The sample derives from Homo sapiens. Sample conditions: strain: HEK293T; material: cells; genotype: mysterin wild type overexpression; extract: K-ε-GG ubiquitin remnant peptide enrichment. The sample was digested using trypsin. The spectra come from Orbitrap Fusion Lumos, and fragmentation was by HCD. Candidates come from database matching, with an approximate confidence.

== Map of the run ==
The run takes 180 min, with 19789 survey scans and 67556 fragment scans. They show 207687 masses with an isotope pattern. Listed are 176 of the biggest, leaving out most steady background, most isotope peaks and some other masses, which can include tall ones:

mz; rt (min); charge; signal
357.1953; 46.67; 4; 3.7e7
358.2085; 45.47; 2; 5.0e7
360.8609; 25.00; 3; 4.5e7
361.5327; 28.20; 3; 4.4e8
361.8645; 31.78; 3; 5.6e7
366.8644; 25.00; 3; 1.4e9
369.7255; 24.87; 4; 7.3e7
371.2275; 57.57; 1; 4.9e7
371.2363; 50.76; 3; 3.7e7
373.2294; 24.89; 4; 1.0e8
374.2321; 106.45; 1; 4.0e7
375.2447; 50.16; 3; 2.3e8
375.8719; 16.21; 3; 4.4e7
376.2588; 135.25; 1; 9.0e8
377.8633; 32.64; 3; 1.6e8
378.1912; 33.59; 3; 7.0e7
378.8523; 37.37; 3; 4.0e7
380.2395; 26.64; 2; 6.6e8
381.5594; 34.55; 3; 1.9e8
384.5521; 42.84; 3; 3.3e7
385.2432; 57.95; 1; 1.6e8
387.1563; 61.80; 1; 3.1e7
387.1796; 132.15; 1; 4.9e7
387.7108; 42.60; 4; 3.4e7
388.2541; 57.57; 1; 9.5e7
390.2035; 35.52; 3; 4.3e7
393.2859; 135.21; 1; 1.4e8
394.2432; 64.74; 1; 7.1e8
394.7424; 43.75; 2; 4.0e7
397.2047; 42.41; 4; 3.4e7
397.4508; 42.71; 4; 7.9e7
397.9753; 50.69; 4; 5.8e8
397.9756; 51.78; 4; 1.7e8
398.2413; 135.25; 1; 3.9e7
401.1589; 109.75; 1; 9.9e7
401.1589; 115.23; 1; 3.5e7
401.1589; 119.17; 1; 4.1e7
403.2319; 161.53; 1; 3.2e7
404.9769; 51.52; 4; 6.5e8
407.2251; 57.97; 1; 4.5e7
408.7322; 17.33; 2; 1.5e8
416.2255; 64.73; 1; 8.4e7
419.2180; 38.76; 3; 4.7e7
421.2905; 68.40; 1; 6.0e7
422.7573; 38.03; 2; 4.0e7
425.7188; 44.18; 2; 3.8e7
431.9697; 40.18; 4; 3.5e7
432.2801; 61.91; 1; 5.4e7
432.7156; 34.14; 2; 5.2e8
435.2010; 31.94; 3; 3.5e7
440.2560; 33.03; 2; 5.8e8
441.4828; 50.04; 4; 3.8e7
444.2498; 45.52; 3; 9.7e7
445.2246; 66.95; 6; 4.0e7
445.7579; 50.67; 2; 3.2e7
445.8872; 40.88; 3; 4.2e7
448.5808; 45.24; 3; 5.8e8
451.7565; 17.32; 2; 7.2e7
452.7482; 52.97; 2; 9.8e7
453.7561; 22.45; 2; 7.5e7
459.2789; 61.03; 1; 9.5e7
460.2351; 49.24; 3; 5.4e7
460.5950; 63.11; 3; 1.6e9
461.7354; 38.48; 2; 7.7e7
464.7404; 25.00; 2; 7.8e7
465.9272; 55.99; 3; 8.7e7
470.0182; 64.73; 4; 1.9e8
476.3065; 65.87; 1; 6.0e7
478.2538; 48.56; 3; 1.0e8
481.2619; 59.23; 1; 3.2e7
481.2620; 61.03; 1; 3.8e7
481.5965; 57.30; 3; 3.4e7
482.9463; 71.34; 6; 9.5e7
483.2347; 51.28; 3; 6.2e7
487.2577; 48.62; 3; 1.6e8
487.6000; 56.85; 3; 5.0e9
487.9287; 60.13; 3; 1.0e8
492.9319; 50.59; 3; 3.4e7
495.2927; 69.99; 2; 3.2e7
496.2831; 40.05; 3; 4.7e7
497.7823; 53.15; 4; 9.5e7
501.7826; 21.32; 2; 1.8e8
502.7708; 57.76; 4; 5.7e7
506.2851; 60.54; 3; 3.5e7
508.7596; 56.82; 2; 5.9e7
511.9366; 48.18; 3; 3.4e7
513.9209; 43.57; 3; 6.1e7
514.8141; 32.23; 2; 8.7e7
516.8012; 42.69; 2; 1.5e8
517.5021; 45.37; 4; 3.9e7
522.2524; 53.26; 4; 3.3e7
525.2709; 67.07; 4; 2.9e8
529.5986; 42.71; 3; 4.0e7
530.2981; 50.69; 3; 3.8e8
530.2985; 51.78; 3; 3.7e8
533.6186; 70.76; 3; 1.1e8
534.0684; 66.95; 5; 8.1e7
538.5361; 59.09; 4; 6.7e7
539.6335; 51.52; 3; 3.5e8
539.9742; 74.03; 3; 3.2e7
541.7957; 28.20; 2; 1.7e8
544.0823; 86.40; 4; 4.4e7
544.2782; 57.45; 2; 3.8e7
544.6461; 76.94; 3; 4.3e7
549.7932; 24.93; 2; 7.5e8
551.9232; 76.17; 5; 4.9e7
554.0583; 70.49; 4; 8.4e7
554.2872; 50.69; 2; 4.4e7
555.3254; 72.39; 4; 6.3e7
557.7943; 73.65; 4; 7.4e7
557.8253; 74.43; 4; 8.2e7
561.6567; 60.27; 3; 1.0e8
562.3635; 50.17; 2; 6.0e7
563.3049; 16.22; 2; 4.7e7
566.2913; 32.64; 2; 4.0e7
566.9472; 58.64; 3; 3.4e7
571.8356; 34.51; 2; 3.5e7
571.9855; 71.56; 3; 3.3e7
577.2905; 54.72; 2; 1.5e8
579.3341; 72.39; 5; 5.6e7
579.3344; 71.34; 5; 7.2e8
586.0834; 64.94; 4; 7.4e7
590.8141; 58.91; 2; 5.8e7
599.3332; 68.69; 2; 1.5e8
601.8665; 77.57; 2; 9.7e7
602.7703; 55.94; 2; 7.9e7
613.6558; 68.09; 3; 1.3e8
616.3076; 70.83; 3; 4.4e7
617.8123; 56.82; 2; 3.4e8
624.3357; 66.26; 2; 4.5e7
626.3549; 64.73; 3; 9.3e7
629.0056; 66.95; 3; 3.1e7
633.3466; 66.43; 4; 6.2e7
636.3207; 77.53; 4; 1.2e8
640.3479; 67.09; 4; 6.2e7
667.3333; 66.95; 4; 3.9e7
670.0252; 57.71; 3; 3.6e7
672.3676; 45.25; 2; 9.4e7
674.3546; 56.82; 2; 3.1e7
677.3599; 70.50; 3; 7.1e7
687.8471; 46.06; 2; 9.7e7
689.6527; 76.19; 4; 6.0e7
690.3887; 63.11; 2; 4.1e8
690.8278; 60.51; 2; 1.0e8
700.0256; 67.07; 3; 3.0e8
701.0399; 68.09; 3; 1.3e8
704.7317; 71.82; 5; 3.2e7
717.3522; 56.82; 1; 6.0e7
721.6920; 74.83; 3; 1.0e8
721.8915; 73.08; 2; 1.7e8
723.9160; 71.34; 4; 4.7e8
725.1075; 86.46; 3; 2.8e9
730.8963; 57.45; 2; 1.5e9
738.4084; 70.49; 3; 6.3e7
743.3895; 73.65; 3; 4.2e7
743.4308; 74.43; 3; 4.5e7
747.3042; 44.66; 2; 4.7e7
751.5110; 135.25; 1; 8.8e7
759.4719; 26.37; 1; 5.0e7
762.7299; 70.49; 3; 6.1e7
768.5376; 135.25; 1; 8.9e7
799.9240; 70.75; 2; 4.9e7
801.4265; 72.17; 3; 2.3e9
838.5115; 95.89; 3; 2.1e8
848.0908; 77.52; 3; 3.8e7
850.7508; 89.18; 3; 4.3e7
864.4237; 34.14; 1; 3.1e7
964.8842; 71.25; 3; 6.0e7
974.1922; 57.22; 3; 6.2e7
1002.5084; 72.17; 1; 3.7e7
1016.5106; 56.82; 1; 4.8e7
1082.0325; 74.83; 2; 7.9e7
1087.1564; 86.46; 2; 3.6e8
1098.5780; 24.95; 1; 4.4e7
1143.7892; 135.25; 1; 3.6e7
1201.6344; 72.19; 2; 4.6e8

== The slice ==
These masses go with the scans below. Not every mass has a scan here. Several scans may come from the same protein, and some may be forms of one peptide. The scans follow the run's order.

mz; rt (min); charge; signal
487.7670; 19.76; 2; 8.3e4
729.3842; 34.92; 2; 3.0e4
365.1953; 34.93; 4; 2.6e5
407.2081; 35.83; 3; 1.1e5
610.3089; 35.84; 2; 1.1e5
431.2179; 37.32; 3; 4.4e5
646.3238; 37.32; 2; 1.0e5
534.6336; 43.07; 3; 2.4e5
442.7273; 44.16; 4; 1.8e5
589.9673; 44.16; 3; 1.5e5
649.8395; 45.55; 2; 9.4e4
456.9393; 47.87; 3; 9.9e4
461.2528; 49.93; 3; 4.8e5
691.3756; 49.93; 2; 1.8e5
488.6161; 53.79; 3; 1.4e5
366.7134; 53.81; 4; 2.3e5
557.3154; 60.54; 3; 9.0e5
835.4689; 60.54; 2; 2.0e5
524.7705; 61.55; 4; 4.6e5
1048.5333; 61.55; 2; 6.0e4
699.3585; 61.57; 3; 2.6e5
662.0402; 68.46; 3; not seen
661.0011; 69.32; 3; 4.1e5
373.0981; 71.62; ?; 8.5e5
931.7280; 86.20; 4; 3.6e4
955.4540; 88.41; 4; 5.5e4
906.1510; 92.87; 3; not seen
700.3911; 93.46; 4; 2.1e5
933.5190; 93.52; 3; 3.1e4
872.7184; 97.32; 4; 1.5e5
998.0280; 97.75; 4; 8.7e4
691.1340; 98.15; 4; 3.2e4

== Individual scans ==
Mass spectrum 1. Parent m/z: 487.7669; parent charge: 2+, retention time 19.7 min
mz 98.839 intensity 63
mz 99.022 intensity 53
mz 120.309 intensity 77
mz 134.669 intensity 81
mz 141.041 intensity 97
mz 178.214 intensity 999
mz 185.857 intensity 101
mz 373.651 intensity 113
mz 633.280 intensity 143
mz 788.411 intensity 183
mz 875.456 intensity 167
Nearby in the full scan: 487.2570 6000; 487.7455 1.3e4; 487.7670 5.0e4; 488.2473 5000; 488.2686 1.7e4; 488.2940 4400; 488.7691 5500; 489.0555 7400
Assigned peaks:
- 788.411: y6
- 875.456: y7
First choice: VSGNVEK(gg)K
Confidence: more likely than not, 65%
Next best: VSGNVEKK(gg) (less likely, 10%)
Too few site-determining ions to place the modification firmly.
From: Exportin-2 (CSE1L, P55060), if the peptide is right

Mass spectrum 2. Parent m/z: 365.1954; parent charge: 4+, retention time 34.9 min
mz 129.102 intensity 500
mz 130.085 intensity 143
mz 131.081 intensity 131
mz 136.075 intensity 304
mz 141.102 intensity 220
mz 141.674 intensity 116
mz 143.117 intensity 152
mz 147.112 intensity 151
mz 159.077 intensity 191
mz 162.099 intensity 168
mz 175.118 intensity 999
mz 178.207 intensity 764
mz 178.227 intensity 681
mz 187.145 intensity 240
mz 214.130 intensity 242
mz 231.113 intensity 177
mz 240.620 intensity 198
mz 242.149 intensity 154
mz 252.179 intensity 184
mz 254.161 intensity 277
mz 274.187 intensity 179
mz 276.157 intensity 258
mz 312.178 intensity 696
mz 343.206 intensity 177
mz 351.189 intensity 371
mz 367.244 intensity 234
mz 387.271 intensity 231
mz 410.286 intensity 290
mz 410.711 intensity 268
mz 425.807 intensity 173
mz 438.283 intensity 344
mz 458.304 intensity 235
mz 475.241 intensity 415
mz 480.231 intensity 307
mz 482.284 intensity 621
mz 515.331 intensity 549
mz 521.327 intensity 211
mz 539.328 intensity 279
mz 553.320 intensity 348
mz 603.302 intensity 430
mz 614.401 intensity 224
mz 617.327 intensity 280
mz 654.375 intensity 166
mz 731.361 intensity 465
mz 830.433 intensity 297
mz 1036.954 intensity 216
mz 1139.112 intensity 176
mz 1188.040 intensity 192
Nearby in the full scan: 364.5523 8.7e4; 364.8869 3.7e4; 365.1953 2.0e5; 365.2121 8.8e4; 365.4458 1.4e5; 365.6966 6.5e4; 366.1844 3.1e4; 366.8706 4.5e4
Assigned peaks:
- 175.118: y1
- 312.178: y2
- 475.241: y3
- 603.302: y4
- 731.361: y5
- 830.433: y6
- 187.145: a2
- 136.075: Imm-Y
First choice: LTGNK(gg)VQQYHR
Confidence: almost certain, 99%
From: Stalled ribosome sensor GCN1 (GCN1, Q92616)
Likely interfering peptide: RPIATAGLHR, 3+, precursor 364.55. Ions: b2 254.161, b3 367.244, b4 438.283, y4 482.284, b5 539.328, y5 553.320

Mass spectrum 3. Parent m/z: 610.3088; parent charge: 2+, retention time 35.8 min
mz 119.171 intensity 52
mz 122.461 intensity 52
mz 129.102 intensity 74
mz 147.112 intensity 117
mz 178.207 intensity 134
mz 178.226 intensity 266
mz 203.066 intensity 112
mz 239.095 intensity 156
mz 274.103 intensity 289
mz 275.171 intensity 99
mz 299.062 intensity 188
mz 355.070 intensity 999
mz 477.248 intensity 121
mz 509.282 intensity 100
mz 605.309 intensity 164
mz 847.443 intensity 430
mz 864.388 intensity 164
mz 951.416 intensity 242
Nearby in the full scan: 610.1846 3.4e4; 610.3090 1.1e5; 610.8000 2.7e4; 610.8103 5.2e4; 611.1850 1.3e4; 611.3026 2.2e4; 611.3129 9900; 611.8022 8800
Assigned peaks:
- 147.112: y1
- 275.171: y2
- 477.248: y4
- 605.309: y5
- 847.443: y6
- 509.282: y8++
- 203.066: b2
- 274.103: b3
- 129.102: y1-H2O
First choice: SDAVK(gg)QAMQK
Confidence: almost certain, 99%
From: Condensin complex subunit 3 (NCAPG, Q9BPX3)

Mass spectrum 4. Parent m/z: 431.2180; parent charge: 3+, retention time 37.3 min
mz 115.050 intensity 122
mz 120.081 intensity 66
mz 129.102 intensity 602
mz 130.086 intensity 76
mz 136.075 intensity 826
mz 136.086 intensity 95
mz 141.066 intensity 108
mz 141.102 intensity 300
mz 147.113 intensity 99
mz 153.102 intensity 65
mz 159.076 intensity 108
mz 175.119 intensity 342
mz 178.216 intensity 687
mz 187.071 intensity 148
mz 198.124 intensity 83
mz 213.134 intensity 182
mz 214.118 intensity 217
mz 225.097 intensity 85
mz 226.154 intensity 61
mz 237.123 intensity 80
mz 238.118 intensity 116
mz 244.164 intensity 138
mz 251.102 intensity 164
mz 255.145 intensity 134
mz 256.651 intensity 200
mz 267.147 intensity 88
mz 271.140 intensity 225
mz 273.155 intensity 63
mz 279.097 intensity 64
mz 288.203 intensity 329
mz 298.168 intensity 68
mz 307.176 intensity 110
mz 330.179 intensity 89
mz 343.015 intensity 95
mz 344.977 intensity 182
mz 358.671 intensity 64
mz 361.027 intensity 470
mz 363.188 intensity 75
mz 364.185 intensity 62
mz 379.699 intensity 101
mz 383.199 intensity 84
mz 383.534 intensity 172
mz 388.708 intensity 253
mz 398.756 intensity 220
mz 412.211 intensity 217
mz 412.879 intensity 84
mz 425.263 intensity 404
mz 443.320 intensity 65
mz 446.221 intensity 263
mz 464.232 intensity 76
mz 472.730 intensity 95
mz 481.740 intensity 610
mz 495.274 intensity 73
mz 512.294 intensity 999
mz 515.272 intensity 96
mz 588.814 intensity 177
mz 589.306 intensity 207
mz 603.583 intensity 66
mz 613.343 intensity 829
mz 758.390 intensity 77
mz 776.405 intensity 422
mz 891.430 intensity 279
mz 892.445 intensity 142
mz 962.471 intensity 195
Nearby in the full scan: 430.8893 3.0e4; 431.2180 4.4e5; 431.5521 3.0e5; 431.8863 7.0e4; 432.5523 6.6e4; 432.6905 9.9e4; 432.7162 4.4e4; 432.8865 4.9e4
Assigned peaks:
- 175.119: y1
- 288.203: y2
- 425.263: y3
- 213.134: y3++
- 512.294: y4
- 256.651: y4++
- 613.343: y5
- 307.176: y5++
- 776.405: y6
- 388.708: y6++
- 891.430: y7
- 446.221: y7++
- 962.471: y8
- 481.740: y8++
- 330.179: b2
- 495.274: y4-NH3
- 298.168: y5-H2O++
- 758.390: y6-H2O
- 379.699: y6-H2O++
- 472.730: y8-H2O++
- 159.076: int AD-CO
- 187.071: int AD
- 225.097: int SH
- 251.102: int DY-CO
- 279.097: int DY
- 136.075: Imm-Y
First choice: SK(gg)ADYTSHLR
Confidence: almost certain, 99%
From: Stalled ribosome sensor GCN1 (GCN1, Q92616)

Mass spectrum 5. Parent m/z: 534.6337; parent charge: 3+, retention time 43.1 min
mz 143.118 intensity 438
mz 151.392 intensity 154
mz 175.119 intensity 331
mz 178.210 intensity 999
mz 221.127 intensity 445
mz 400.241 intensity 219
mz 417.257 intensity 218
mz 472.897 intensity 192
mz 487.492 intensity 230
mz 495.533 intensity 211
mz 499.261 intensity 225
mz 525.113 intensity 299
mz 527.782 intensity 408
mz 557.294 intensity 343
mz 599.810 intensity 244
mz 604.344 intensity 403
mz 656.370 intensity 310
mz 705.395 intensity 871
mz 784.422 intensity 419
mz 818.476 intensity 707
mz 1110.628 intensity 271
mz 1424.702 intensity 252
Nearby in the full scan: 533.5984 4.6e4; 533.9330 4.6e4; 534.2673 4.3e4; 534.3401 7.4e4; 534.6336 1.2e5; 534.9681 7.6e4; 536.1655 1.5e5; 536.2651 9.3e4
Assigned peaks:
- 604.344: y4
- 705.395: y5
- 818.476: y6
- 557.294: b5
- 656.370: b6
- 784.422: b7
- 143.118: a2
First choice: GIKEEVQLTSK(gg)QK
Confidence: more likely than not, 80%
Next best: GIKEEVQLTSKQK(gg) (less likely, 5%)
Too few site-determining ions to place the modification firmly.
From: Stalled ribosome sensor GCN1 (GCN1, Q92616)

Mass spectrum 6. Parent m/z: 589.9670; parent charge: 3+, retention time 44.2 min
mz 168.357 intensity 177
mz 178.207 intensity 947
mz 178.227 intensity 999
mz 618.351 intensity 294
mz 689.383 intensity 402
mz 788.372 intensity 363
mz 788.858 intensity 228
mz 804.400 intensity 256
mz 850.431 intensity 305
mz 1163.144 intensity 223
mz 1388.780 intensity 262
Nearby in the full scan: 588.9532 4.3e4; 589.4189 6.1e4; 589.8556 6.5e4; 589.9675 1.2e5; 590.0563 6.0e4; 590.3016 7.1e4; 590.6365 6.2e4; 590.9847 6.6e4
Assigned peaks:
- 618.351: y5
- 689.383: y6
- 804.400: y7
- 850.431: b6
First choice: EVHIEK(gg)NDAETLQK
Confidence: highly likely, 90%
From: Condensin complex subunit 3 (NCAPG, Q9BPX3)

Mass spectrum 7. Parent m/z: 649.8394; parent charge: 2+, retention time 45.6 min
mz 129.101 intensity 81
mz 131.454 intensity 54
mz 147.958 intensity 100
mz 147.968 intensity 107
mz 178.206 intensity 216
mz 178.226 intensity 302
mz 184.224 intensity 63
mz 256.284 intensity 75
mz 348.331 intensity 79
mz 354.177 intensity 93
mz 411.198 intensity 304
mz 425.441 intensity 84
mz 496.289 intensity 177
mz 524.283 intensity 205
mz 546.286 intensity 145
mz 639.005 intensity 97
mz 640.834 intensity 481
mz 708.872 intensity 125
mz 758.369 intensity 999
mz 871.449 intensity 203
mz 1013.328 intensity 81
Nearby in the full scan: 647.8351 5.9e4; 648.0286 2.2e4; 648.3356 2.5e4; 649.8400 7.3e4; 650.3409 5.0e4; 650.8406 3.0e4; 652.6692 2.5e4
Assigned peaks:
- 546.286: y4
- 758.369: y6
- 871.449: y7
- 411.198: b3-NH3
- 524.283: b4-NH3
- 640.834: parent-H2O++
First choice: QGK(gg)IPDEELR
Confidence: highly likely, 90%
From: Endophilin-A2 (SH3GL1, Q99961) (or a close relative)

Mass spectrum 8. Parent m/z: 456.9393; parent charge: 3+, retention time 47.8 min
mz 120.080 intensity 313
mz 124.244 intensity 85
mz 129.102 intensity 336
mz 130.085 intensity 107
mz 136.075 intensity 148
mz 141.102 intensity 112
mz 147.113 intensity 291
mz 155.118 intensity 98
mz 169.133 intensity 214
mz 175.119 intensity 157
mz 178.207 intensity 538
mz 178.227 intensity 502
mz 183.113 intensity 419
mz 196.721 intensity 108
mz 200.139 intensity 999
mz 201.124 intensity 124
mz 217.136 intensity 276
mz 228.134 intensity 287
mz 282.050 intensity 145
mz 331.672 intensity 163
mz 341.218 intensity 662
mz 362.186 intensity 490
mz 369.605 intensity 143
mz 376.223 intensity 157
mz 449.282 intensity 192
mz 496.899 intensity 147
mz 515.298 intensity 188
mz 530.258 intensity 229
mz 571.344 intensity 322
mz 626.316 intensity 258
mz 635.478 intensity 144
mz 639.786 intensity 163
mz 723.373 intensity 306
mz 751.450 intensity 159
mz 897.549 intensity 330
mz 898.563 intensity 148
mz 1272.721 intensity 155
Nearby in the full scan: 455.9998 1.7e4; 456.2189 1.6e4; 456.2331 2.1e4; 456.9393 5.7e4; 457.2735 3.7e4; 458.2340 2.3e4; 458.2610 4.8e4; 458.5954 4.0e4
Assigned peaks:
- 147.113: y1
- 897.549: y7
- 449.282: y7++
- 571.344: y9++
- 228.134: b2
- 341.218: b3
- 129.102: y1-H2O
- 130.085: y1-NH3
- 200.139: a2
First choice: NILMSK(gg)VKPPK
Confidence: about even, 55%
Next best: NILMSKVK(gg)PPK (less likely, 35%)
Too few site-determining ions to place the modification firmly.
From: Stalled ribosome sensor GCN1 (GCN1, Q92616)

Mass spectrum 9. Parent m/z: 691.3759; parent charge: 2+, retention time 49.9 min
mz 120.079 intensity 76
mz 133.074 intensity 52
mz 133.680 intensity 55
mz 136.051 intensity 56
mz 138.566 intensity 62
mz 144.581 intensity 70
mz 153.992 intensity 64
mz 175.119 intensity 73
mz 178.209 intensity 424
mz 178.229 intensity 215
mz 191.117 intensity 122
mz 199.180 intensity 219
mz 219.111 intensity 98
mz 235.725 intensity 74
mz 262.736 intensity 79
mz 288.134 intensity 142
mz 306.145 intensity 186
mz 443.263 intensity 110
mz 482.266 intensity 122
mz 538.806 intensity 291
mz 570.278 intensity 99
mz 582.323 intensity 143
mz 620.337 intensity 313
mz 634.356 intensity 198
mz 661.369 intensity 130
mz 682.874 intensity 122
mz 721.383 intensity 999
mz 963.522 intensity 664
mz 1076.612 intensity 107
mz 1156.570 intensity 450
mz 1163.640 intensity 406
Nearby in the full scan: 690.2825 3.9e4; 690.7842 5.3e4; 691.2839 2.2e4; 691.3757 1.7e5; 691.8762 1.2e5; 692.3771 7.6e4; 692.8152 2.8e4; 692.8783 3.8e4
Assigned peaks:
- 175.119: y1
- 620.337: y6
- 721.383: y7
- 963.522: y8
- 482.266: y8++
- 1076.612: y9
- 538.806: y9++
- 1163.640: y10
- 582.323: y10++
- 219.111: b2
- 306.145: b3
- 661.369: b5
- 288.134: b3-H2O
- 191.117: a2
- 443.263: int SLK(gg)
- 120.079: Imm-F
First choice: AFSLK(gg)TSTSAVR
Confidence: almost certain, 99%
From: Stalled ribosome sensor GCN1 (GCN1, Q92616)

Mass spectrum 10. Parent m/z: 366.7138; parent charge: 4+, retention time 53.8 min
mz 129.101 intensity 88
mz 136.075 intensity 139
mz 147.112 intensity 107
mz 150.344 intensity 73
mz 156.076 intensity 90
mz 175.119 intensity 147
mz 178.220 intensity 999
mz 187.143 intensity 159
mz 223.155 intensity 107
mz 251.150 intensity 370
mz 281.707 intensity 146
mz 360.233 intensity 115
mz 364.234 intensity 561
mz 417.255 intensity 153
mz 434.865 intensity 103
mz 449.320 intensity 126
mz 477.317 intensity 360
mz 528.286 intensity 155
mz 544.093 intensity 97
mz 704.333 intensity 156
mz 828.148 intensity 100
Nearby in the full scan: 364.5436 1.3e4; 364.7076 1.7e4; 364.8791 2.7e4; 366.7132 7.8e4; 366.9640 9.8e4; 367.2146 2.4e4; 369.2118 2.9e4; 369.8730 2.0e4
Assigned peaks:
- 175.119: y1
- 417.255: y2
- 364.234: b3
- 477.317: b4
- 449.320: a4
First choice: LLHIIIDDNK(gg)R
Confidence: highly likely, 90%
From: Condensin complex subunit 3 (NCAPG, Q9BPX3)

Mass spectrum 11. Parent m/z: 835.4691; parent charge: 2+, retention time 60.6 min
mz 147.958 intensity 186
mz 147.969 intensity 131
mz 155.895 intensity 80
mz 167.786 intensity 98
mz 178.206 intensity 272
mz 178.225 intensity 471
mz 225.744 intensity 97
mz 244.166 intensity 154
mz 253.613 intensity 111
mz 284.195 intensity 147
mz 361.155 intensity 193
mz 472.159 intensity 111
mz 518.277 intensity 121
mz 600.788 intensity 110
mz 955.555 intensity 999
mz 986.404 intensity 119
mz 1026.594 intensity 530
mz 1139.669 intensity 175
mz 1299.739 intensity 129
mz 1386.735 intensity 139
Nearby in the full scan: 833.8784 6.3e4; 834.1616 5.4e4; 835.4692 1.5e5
Assigned peaks:
- 244.166: y2
- 955.555: y8
- 1026.594: y9
- 1139.669: y10
- 1386.735: y12
- 284.195: b3
- 361.155: int LSC(cam)
First choice: AVLSC(cam)IAPSAK(gg)TLPK
Confidence: highly likely, 90%
From: Condensin complex subunit 3 (NCAPG, Q9BPX3)

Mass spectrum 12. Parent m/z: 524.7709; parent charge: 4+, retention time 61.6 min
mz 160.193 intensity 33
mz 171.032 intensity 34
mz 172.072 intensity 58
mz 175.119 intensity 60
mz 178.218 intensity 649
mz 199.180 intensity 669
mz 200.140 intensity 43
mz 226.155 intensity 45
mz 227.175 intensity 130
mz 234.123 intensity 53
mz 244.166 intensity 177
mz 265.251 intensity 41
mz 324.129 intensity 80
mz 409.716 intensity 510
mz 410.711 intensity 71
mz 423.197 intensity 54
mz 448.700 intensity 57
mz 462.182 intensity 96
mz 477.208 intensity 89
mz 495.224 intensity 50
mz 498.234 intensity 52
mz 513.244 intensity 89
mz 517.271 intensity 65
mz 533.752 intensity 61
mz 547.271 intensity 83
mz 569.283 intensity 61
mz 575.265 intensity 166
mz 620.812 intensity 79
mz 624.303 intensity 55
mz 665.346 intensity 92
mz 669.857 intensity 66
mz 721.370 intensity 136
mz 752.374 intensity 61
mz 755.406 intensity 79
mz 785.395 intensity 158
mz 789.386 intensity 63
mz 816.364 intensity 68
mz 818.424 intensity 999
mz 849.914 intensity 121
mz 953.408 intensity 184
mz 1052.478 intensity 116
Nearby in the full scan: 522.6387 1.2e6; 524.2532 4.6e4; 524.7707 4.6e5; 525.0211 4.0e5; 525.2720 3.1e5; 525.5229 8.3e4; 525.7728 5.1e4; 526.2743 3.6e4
Assigned peaks:
- 244.166: y2
- 721.370: y6
- 818.424: y7
- 409.716: y7++
- 620.812: y11++
- 785.395: y13++
- 849.914: y14++
- 227.175: b2
- 226.155: y2-H2O
- 513.244: b9-NH3++
- 199.180: a2
- 172.072: int GN
- 324.129: int GEH
- 423.197: int GEHV
- 462.182: int PGFC(cam)
- 575.265: int PGFC(cam)L
First choice: LIGNESK(gg)GEHVPGFC(cam)LPK
Confidence: highly likely, 90%
From: Stalled ribosome sensor GCN1 (GCN1, Q92616)

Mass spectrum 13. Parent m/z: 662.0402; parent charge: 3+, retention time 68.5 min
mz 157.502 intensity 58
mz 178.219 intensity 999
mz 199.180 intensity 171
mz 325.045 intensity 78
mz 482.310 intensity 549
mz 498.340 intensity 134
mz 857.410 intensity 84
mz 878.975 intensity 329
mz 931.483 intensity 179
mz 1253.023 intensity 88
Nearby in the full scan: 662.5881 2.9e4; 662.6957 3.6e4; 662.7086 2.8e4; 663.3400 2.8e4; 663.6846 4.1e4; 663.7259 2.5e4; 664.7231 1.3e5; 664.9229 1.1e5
Assigned peaks:
- 498.340: y4
- 931.483: y8
- 878.975: y14++
First choice: VKPPK(gg)YLLDSC(cam)APLLR
Confidence: about even, 55%
From: Stalled ribosome sensor GCN1 (GCN1, Q92616), if the peptide is right

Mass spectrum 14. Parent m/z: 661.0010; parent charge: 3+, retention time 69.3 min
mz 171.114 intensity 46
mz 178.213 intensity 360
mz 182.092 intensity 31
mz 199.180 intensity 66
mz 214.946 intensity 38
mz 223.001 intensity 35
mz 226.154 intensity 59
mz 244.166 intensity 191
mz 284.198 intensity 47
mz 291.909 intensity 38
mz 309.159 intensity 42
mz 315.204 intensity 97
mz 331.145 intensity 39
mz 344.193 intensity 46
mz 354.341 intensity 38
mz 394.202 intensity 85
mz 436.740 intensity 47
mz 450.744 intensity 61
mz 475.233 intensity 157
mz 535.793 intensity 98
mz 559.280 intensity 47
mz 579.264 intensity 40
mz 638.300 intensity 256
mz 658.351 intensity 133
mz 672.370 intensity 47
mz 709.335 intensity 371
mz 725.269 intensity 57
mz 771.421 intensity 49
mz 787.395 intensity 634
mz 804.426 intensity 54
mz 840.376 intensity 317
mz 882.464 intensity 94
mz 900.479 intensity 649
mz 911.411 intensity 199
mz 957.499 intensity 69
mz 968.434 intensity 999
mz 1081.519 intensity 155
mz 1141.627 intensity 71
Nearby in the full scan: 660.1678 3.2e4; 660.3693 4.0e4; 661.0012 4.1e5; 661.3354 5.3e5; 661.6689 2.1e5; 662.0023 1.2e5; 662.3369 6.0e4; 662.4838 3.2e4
Assigned peaks:
- 244.166: y2
- 315.204: y3
- 475.233: y4
- 638.300: y5
- 709.335: y6
- 840.376: y7
- 911.411: y8
- 968.434: y9
- 1081.519: y10
- 344.193: b2
- 559.280: b5
- 658.351: b6
- 787.395: b7
- 394.202: b7++
- 900.479: b8
- 450.744: b8++
- 535.793: b10++
- 1141.627: b11
- 226.154: y2-H2O
- 882.464: b8-H2O
- 171.114: int LG
- 284.198: int LLG
- 331.145: int GAMA
First choice: TK(gg)AGSVELLGAMAYC(cam)APK
Confidence: almost certain, 99%
From: Stalled ribosome sensor GCN1 (GCN1, Q92616)

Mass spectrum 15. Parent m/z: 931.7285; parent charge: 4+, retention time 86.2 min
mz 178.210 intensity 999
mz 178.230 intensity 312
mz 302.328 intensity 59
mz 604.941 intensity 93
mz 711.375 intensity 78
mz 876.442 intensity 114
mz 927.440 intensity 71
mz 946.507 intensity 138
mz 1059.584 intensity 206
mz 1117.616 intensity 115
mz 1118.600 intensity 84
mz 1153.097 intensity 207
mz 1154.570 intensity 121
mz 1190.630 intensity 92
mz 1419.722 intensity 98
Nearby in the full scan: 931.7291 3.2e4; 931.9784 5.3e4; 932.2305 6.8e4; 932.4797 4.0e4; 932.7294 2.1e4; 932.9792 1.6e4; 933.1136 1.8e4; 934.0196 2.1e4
Assigned peaks:
- 876.442: y8
- 1153.097: y20++
- 946.507: b8
- 1059.584: b9
- 1190.630: b10
- 1419.722: b12
- 711.375: b6-NH3
First choice: LVTREEFAIMQTPAGELYDK(gg)SIIQSAQQDSIK
Confidence: about even, 60%
From: Stalled ribosome sensor GCN1 (GCN1, Q92616), if the peptide is right

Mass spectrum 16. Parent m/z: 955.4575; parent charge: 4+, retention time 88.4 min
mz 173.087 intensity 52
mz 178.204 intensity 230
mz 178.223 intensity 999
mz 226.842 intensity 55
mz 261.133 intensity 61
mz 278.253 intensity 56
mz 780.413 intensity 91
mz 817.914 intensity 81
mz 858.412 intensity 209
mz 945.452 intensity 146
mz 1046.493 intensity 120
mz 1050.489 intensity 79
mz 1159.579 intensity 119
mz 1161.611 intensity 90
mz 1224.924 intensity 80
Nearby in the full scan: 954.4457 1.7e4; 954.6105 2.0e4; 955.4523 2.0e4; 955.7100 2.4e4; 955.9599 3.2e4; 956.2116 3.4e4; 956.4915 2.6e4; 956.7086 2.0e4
Assigned peaks:
- 858.412: y7
- 945.452: y8
- 1046.493: y9
- 1159.579: y10
First choice: TSQDYQALTVHDNLAMK(gg)IC(cam)NEILTSPC(cam)SPEIR
Confidence: about even, 60%
From: Condensin complex subunit 3 (NCAPG, Q9BPX3), if the peptide is right

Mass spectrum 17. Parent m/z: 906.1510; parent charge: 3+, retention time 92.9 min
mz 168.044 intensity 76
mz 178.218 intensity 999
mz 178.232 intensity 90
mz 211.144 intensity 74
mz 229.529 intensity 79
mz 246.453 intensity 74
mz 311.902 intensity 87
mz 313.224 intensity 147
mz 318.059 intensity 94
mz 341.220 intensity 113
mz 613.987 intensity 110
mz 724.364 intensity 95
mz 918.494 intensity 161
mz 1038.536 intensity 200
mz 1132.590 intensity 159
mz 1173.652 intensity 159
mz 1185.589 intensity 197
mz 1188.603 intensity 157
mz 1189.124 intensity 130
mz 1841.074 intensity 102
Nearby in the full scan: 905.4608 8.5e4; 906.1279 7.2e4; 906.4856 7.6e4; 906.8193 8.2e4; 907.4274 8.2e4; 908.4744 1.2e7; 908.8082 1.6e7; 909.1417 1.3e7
Assigned peaks:
- 918.494: y8
- 1173.652: y11
- 1188.603: y20++
- 341.220: b4
- 313.224: a4
First choice: GLGILSLK(gg)QQEMMAALTDAIQDKK
Confidence: about even, 60%
From: Stalled ribosome sensor GCN1 (GCN1, Q92616), if the peptide is right

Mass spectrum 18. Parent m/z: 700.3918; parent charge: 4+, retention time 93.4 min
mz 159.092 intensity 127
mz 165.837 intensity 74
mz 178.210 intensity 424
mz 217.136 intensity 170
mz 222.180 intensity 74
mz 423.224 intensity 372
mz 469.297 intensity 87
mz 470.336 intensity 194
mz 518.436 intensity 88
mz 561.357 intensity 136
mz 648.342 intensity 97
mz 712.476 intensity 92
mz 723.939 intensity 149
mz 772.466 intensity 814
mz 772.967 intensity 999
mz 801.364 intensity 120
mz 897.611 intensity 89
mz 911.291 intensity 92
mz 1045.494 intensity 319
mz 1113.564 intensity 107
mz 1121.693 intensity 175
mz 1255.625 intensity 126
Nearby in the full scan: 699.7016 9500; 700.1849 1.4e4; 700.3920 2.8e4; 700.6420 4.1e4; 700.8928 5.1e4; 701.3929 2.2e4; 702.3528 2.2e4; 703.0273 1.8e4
Assigned peaks:
- 470.336: y4
- 712.476: y5
- 561.357: y9++
- 723.939: y12++
- 772.466: y13++
- 1045.494: b8
- 1255.625: b10
- 217.136: a2
- 423.224: int DPLP
- 159.092: Imm-W
- 772.967: y13++ iso1
First choice: MIWWANKDPLPPLDPQAIK(gg)PILK
Confidence: highly likely, 90%
From: Stalled ribosome sensor GCN1 (GCN1, Q92616)

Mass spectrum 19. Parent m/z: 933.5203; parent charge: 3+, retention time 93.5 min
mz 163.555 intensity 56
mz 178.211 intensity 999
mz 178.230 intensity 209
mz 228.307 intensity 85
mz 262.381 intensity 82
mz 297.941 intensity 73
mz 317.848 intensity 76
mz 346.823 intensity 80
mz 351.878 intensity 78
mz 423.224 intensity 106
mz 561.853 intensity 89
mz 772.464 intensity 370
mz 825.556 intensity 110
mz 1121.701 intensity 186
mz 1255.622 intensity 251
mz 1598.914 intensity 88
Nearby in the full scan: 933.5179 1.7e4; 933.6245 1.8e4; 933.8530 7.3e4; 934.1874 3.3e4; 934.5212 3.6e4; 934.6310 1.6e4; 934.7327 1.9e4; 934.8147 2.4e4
Assigned peaks:
- 825.556: y6
- 1121.701: y9
- 772.464: y13++
- 1255.622: b10
- 423.224: int DPLP
First choice: MIWWANKDPLPPLDPQAIK(gg)PILK
Confidence: about even, 40%
Next best: MIWWANKDPLPPLDPQAIKPILK(gg) (less likely, 15%)
Too few site-determining ions to place the modification firmly.
From: Stalled ribosome sensor GCN1 (GCN1, Q92616), if the peptide is right

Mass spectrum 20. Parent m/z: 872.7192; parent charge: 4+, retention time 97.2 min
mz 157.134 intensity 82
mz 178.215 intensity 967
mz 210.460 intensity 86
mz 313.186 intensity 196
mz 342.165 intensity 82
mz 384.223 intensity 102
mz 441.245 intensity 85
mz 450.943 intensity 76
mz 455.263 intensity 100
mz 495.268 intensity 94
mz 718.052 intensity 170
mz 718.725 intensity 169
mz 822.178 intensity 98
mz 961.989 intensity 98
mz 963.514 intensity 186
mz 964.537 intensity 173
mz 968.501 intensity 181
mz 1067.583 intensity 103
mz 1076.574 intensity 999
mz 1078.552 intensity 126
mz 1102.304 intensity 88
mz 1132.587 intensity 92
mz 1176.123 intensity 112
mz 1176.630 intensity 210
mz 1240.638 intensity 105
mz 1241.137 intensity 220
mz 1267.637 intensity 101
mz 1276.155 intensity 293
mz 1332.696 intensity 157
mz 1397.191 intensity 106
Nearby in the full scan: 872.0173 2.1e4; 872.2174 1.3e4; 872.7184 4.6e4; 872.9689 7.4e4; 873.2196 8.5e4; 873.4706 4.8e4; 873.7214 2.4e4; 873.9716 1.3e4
Assigned peaks:
- 963.514: y10
- 1076.574: y20++
- 718.052: y20+++
- 1176.123: y22++
- 1240.638: y23++
- 1276.155: y24++
- 1332.696: y25++
- 313.186: b3
- 384.223: b4
- 455.263: b5
- 1067.583: y20-H2O++
- 1267.637: y24-NH3++
- 157.134: a2
- 441.245: int AIQQ
- 1176.630: y22++ iso1
- 1241.137: y23++ iso1
First choice: ALQAAIQQLAEAQPEATAK(gg)NLLHSLQSSGIGSK
Confidence: highly likely, 90%
From: Stalled ribosome sensor GCN1 (GCN1, Q92616)

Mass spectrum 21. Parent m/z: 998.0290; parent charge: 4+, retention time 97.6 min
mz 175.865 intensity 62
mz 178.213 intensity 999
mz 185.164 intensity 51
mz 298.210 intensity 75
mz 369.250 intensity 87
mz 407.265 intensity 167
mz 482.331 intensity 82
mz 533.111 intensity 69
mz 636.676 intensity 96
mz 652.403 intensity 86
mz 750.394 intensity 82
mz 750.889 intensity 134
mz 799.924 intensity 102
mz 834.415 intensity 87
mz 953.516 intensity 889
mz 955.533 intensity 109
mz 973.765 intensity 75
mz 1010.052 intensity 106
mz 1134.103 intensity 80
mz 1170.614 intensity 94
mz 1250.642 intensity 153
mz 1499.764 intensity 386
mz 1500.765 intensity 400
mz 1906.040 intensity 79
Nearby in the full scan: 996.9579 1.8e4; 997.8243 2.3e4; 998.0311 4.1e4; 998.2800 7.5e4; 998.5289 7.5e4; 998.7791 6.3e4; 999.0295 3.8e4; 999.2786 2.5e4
Assigned peaks:
- 1499.764: y13
- 750.394: y13++
- 799.924: y14++
- 1906.040: y17
- 953.516: y17++
- 1010.052: y18++
- 298.210: b3
- 369.250: b4
- 482.331: b5
- 652.403: b7-H2O
- 407.265: int PPLV
- 750.889: y13++ iso1
- 1500.765: y13 iso1
First choice: LIAALSTPSQQVQESVASC(cam)LPPLVPAIK(gg)EDAGGMIQR
Confidence: about even, 60%
From: Stalled ribosome sensor GCN1 (GCN1, Q92616), if the peptide is right

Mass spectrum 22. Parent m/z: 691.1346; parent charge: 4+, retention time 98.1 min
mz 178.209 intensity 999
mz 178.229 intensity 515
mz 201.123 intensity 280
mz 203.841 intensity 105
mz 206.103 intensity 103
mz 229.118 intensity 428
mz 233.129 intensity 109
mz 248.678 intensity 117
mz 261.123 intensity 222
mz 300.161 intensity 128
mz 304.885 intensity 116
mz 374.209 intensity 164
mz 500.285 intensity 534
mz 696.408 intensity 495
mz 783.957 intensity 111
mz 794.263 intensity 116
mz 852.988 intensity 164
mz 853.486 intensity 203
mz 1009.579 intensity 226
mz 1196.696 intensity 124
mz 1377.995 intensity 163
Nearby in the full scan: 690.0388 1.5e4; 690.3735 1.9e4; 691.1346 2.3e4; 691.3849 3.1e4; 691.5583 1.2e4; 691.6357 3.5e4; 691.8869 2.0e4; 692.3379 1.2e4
Assigned peaks:
- 500.285: y4
- 696.408: y6
- 852.988: y15++
- 229.118: b2
- 300.161: b3
- 201.123: a2
- 374.209: int PYL
- 853.486: y15++ iso1
First choice: DLAPYLPSVTPGLK(gg)ASLLDPVPEVR
Confidence: about even, 60%
From: Stalled ribosome sensor GCN1 (GCN1, Q92616), if the peptide is right

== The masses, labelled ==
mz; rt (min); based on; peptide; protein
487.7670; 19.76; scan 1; VSGNVEK(gg)K (uncertain); CSE1L, if the peptide is right
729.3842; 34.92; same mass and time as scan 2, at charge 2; LTGNK(gg)VQQYHR; GCN1
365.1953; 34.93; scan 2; LTGNK(gg)VQQYHR; GCN1
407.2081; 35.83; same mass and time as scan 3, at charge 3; SDAVK(gg)QAMQK; NCAPG
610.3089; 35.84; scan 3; SDAVK(gg)QAMQK; NCAPG
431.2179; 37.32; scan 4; SK(gg)ADYTSHLR; GCN1
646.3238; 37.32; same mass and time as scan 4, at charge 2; SK(gg)ADYTSHLR; GCN1
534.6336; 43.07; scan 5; GIKEEVQLTSK(gg)QK (site uncertain); GCN1
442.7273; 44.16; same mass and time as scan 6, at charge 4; EVHIEK(gg)NDAETLQK; NCAPG
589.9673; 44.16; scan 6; EVHIEK(gg)NDAETLQK; NCAPG
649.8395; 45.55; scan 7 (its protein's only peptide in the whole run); QGK(gg)IPDEELR; SH3GL1 (or a close relative) (rests on one peptide)
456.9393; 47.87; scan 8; NILMSK(gg)VKPPK (site uncertain); GCN1
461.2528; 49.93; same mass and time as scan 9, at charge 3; AFSLK(gg)TSTSAVR; GCN1
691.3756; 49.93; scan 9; AFSLK(gg)TSTSAVR; GCN1
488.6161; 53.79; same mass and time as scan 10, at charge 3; LLHIIIDDNK(gg)R; NCAPG
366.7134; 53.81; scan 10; LLHIIIDDNK(gg)R; NCAPG
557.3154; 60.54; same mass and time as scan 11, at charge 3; AVLSC(cam)IAPSAK(gg)TLPK; NCAPG
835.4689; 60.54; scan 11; AVLSC(cam)IAPSAK(gg)TLPK; NCAPG
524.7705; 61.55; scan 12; LIGNESK(gg)GEHVPGFC(cam)LPK; GCN1
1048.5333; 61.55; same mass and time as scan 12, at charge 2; LIGNESK(gg)GEHVPGFC(cam)LPK; GCN1
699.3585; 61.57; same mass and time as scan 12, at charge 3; LIGNESK(gg)GEHVPGFC(cam)LPK; GCN1
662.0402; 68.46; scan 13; VKPPK(gg)YLLDSC(cam)APLLR (uncertain); GCN1, if the peptide is right
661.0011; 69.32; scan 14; TK(gg)AGSVELLGAMAYC(cam)APK; GCN1
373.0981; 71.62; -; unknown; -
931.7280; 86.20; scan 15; LVTREEFAIMQTPAGELYDK(gg)SIIQSAQQDSIK (uncertain); GCN1, if the peptide is right
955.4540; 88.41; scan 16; TSQDYQALTVHDNLAMK(gg)IC(cam)NEILTSPC(cam)SPEIR (uncertain); NCAPG, if the peptide is right
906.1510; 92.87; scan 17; GLGILSLK(gg)QQEMMAALTDAIQDKK (uncertain); GCN1, if the peptide is right
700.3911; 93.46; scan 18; MIWWANKDPLPPLDPQAIK(gg)PILK; GCN1
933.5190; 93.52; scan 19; MIWWANKDPLPPLDPQAIK(gg)PILK (only a guess); GCN1, if the peptide is right
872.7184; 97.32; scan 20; ALQAAIQQLAEAQPEATAK(gg)NLLHSLQSSGIGSK; GCN1
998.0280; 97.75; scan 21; LIAALSTPSQQVQESVASC(cam)LPPLVPAIK(gg)EDAGGMIQR (uncertain); GCN1, if the peptide is right
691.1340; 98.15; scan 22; DLAPYLPSVTPGLK(gg)ASLLDPVPEVR (uncertain); GCN1, if the peptide is right

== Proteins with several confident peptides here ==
- Scans 2, 4, 5, 8, 9, 12, 14, 18 and 20: 9 peptides of Stalled ribosome sensor GCN1 (GCN1, Q92616). These scans cover residues 69-101, 230-240, 432-443, 557-567, 819-831, 1513-1530, 2182-2191, 2241-2258 and 2573-2595 of its 2671 residues. Scans 13, 15, 17, 19, 21 and 22 may belong here too.
- Scans 3, 6, 10 and 11: 4 peptides of Condensin complex subunit 3 (NCAPG, Q9BPX3). These scans cover residues 198-212, 258-267, 448-458 and 546-559 of its 1015 residues. Scan 16 may belong here too.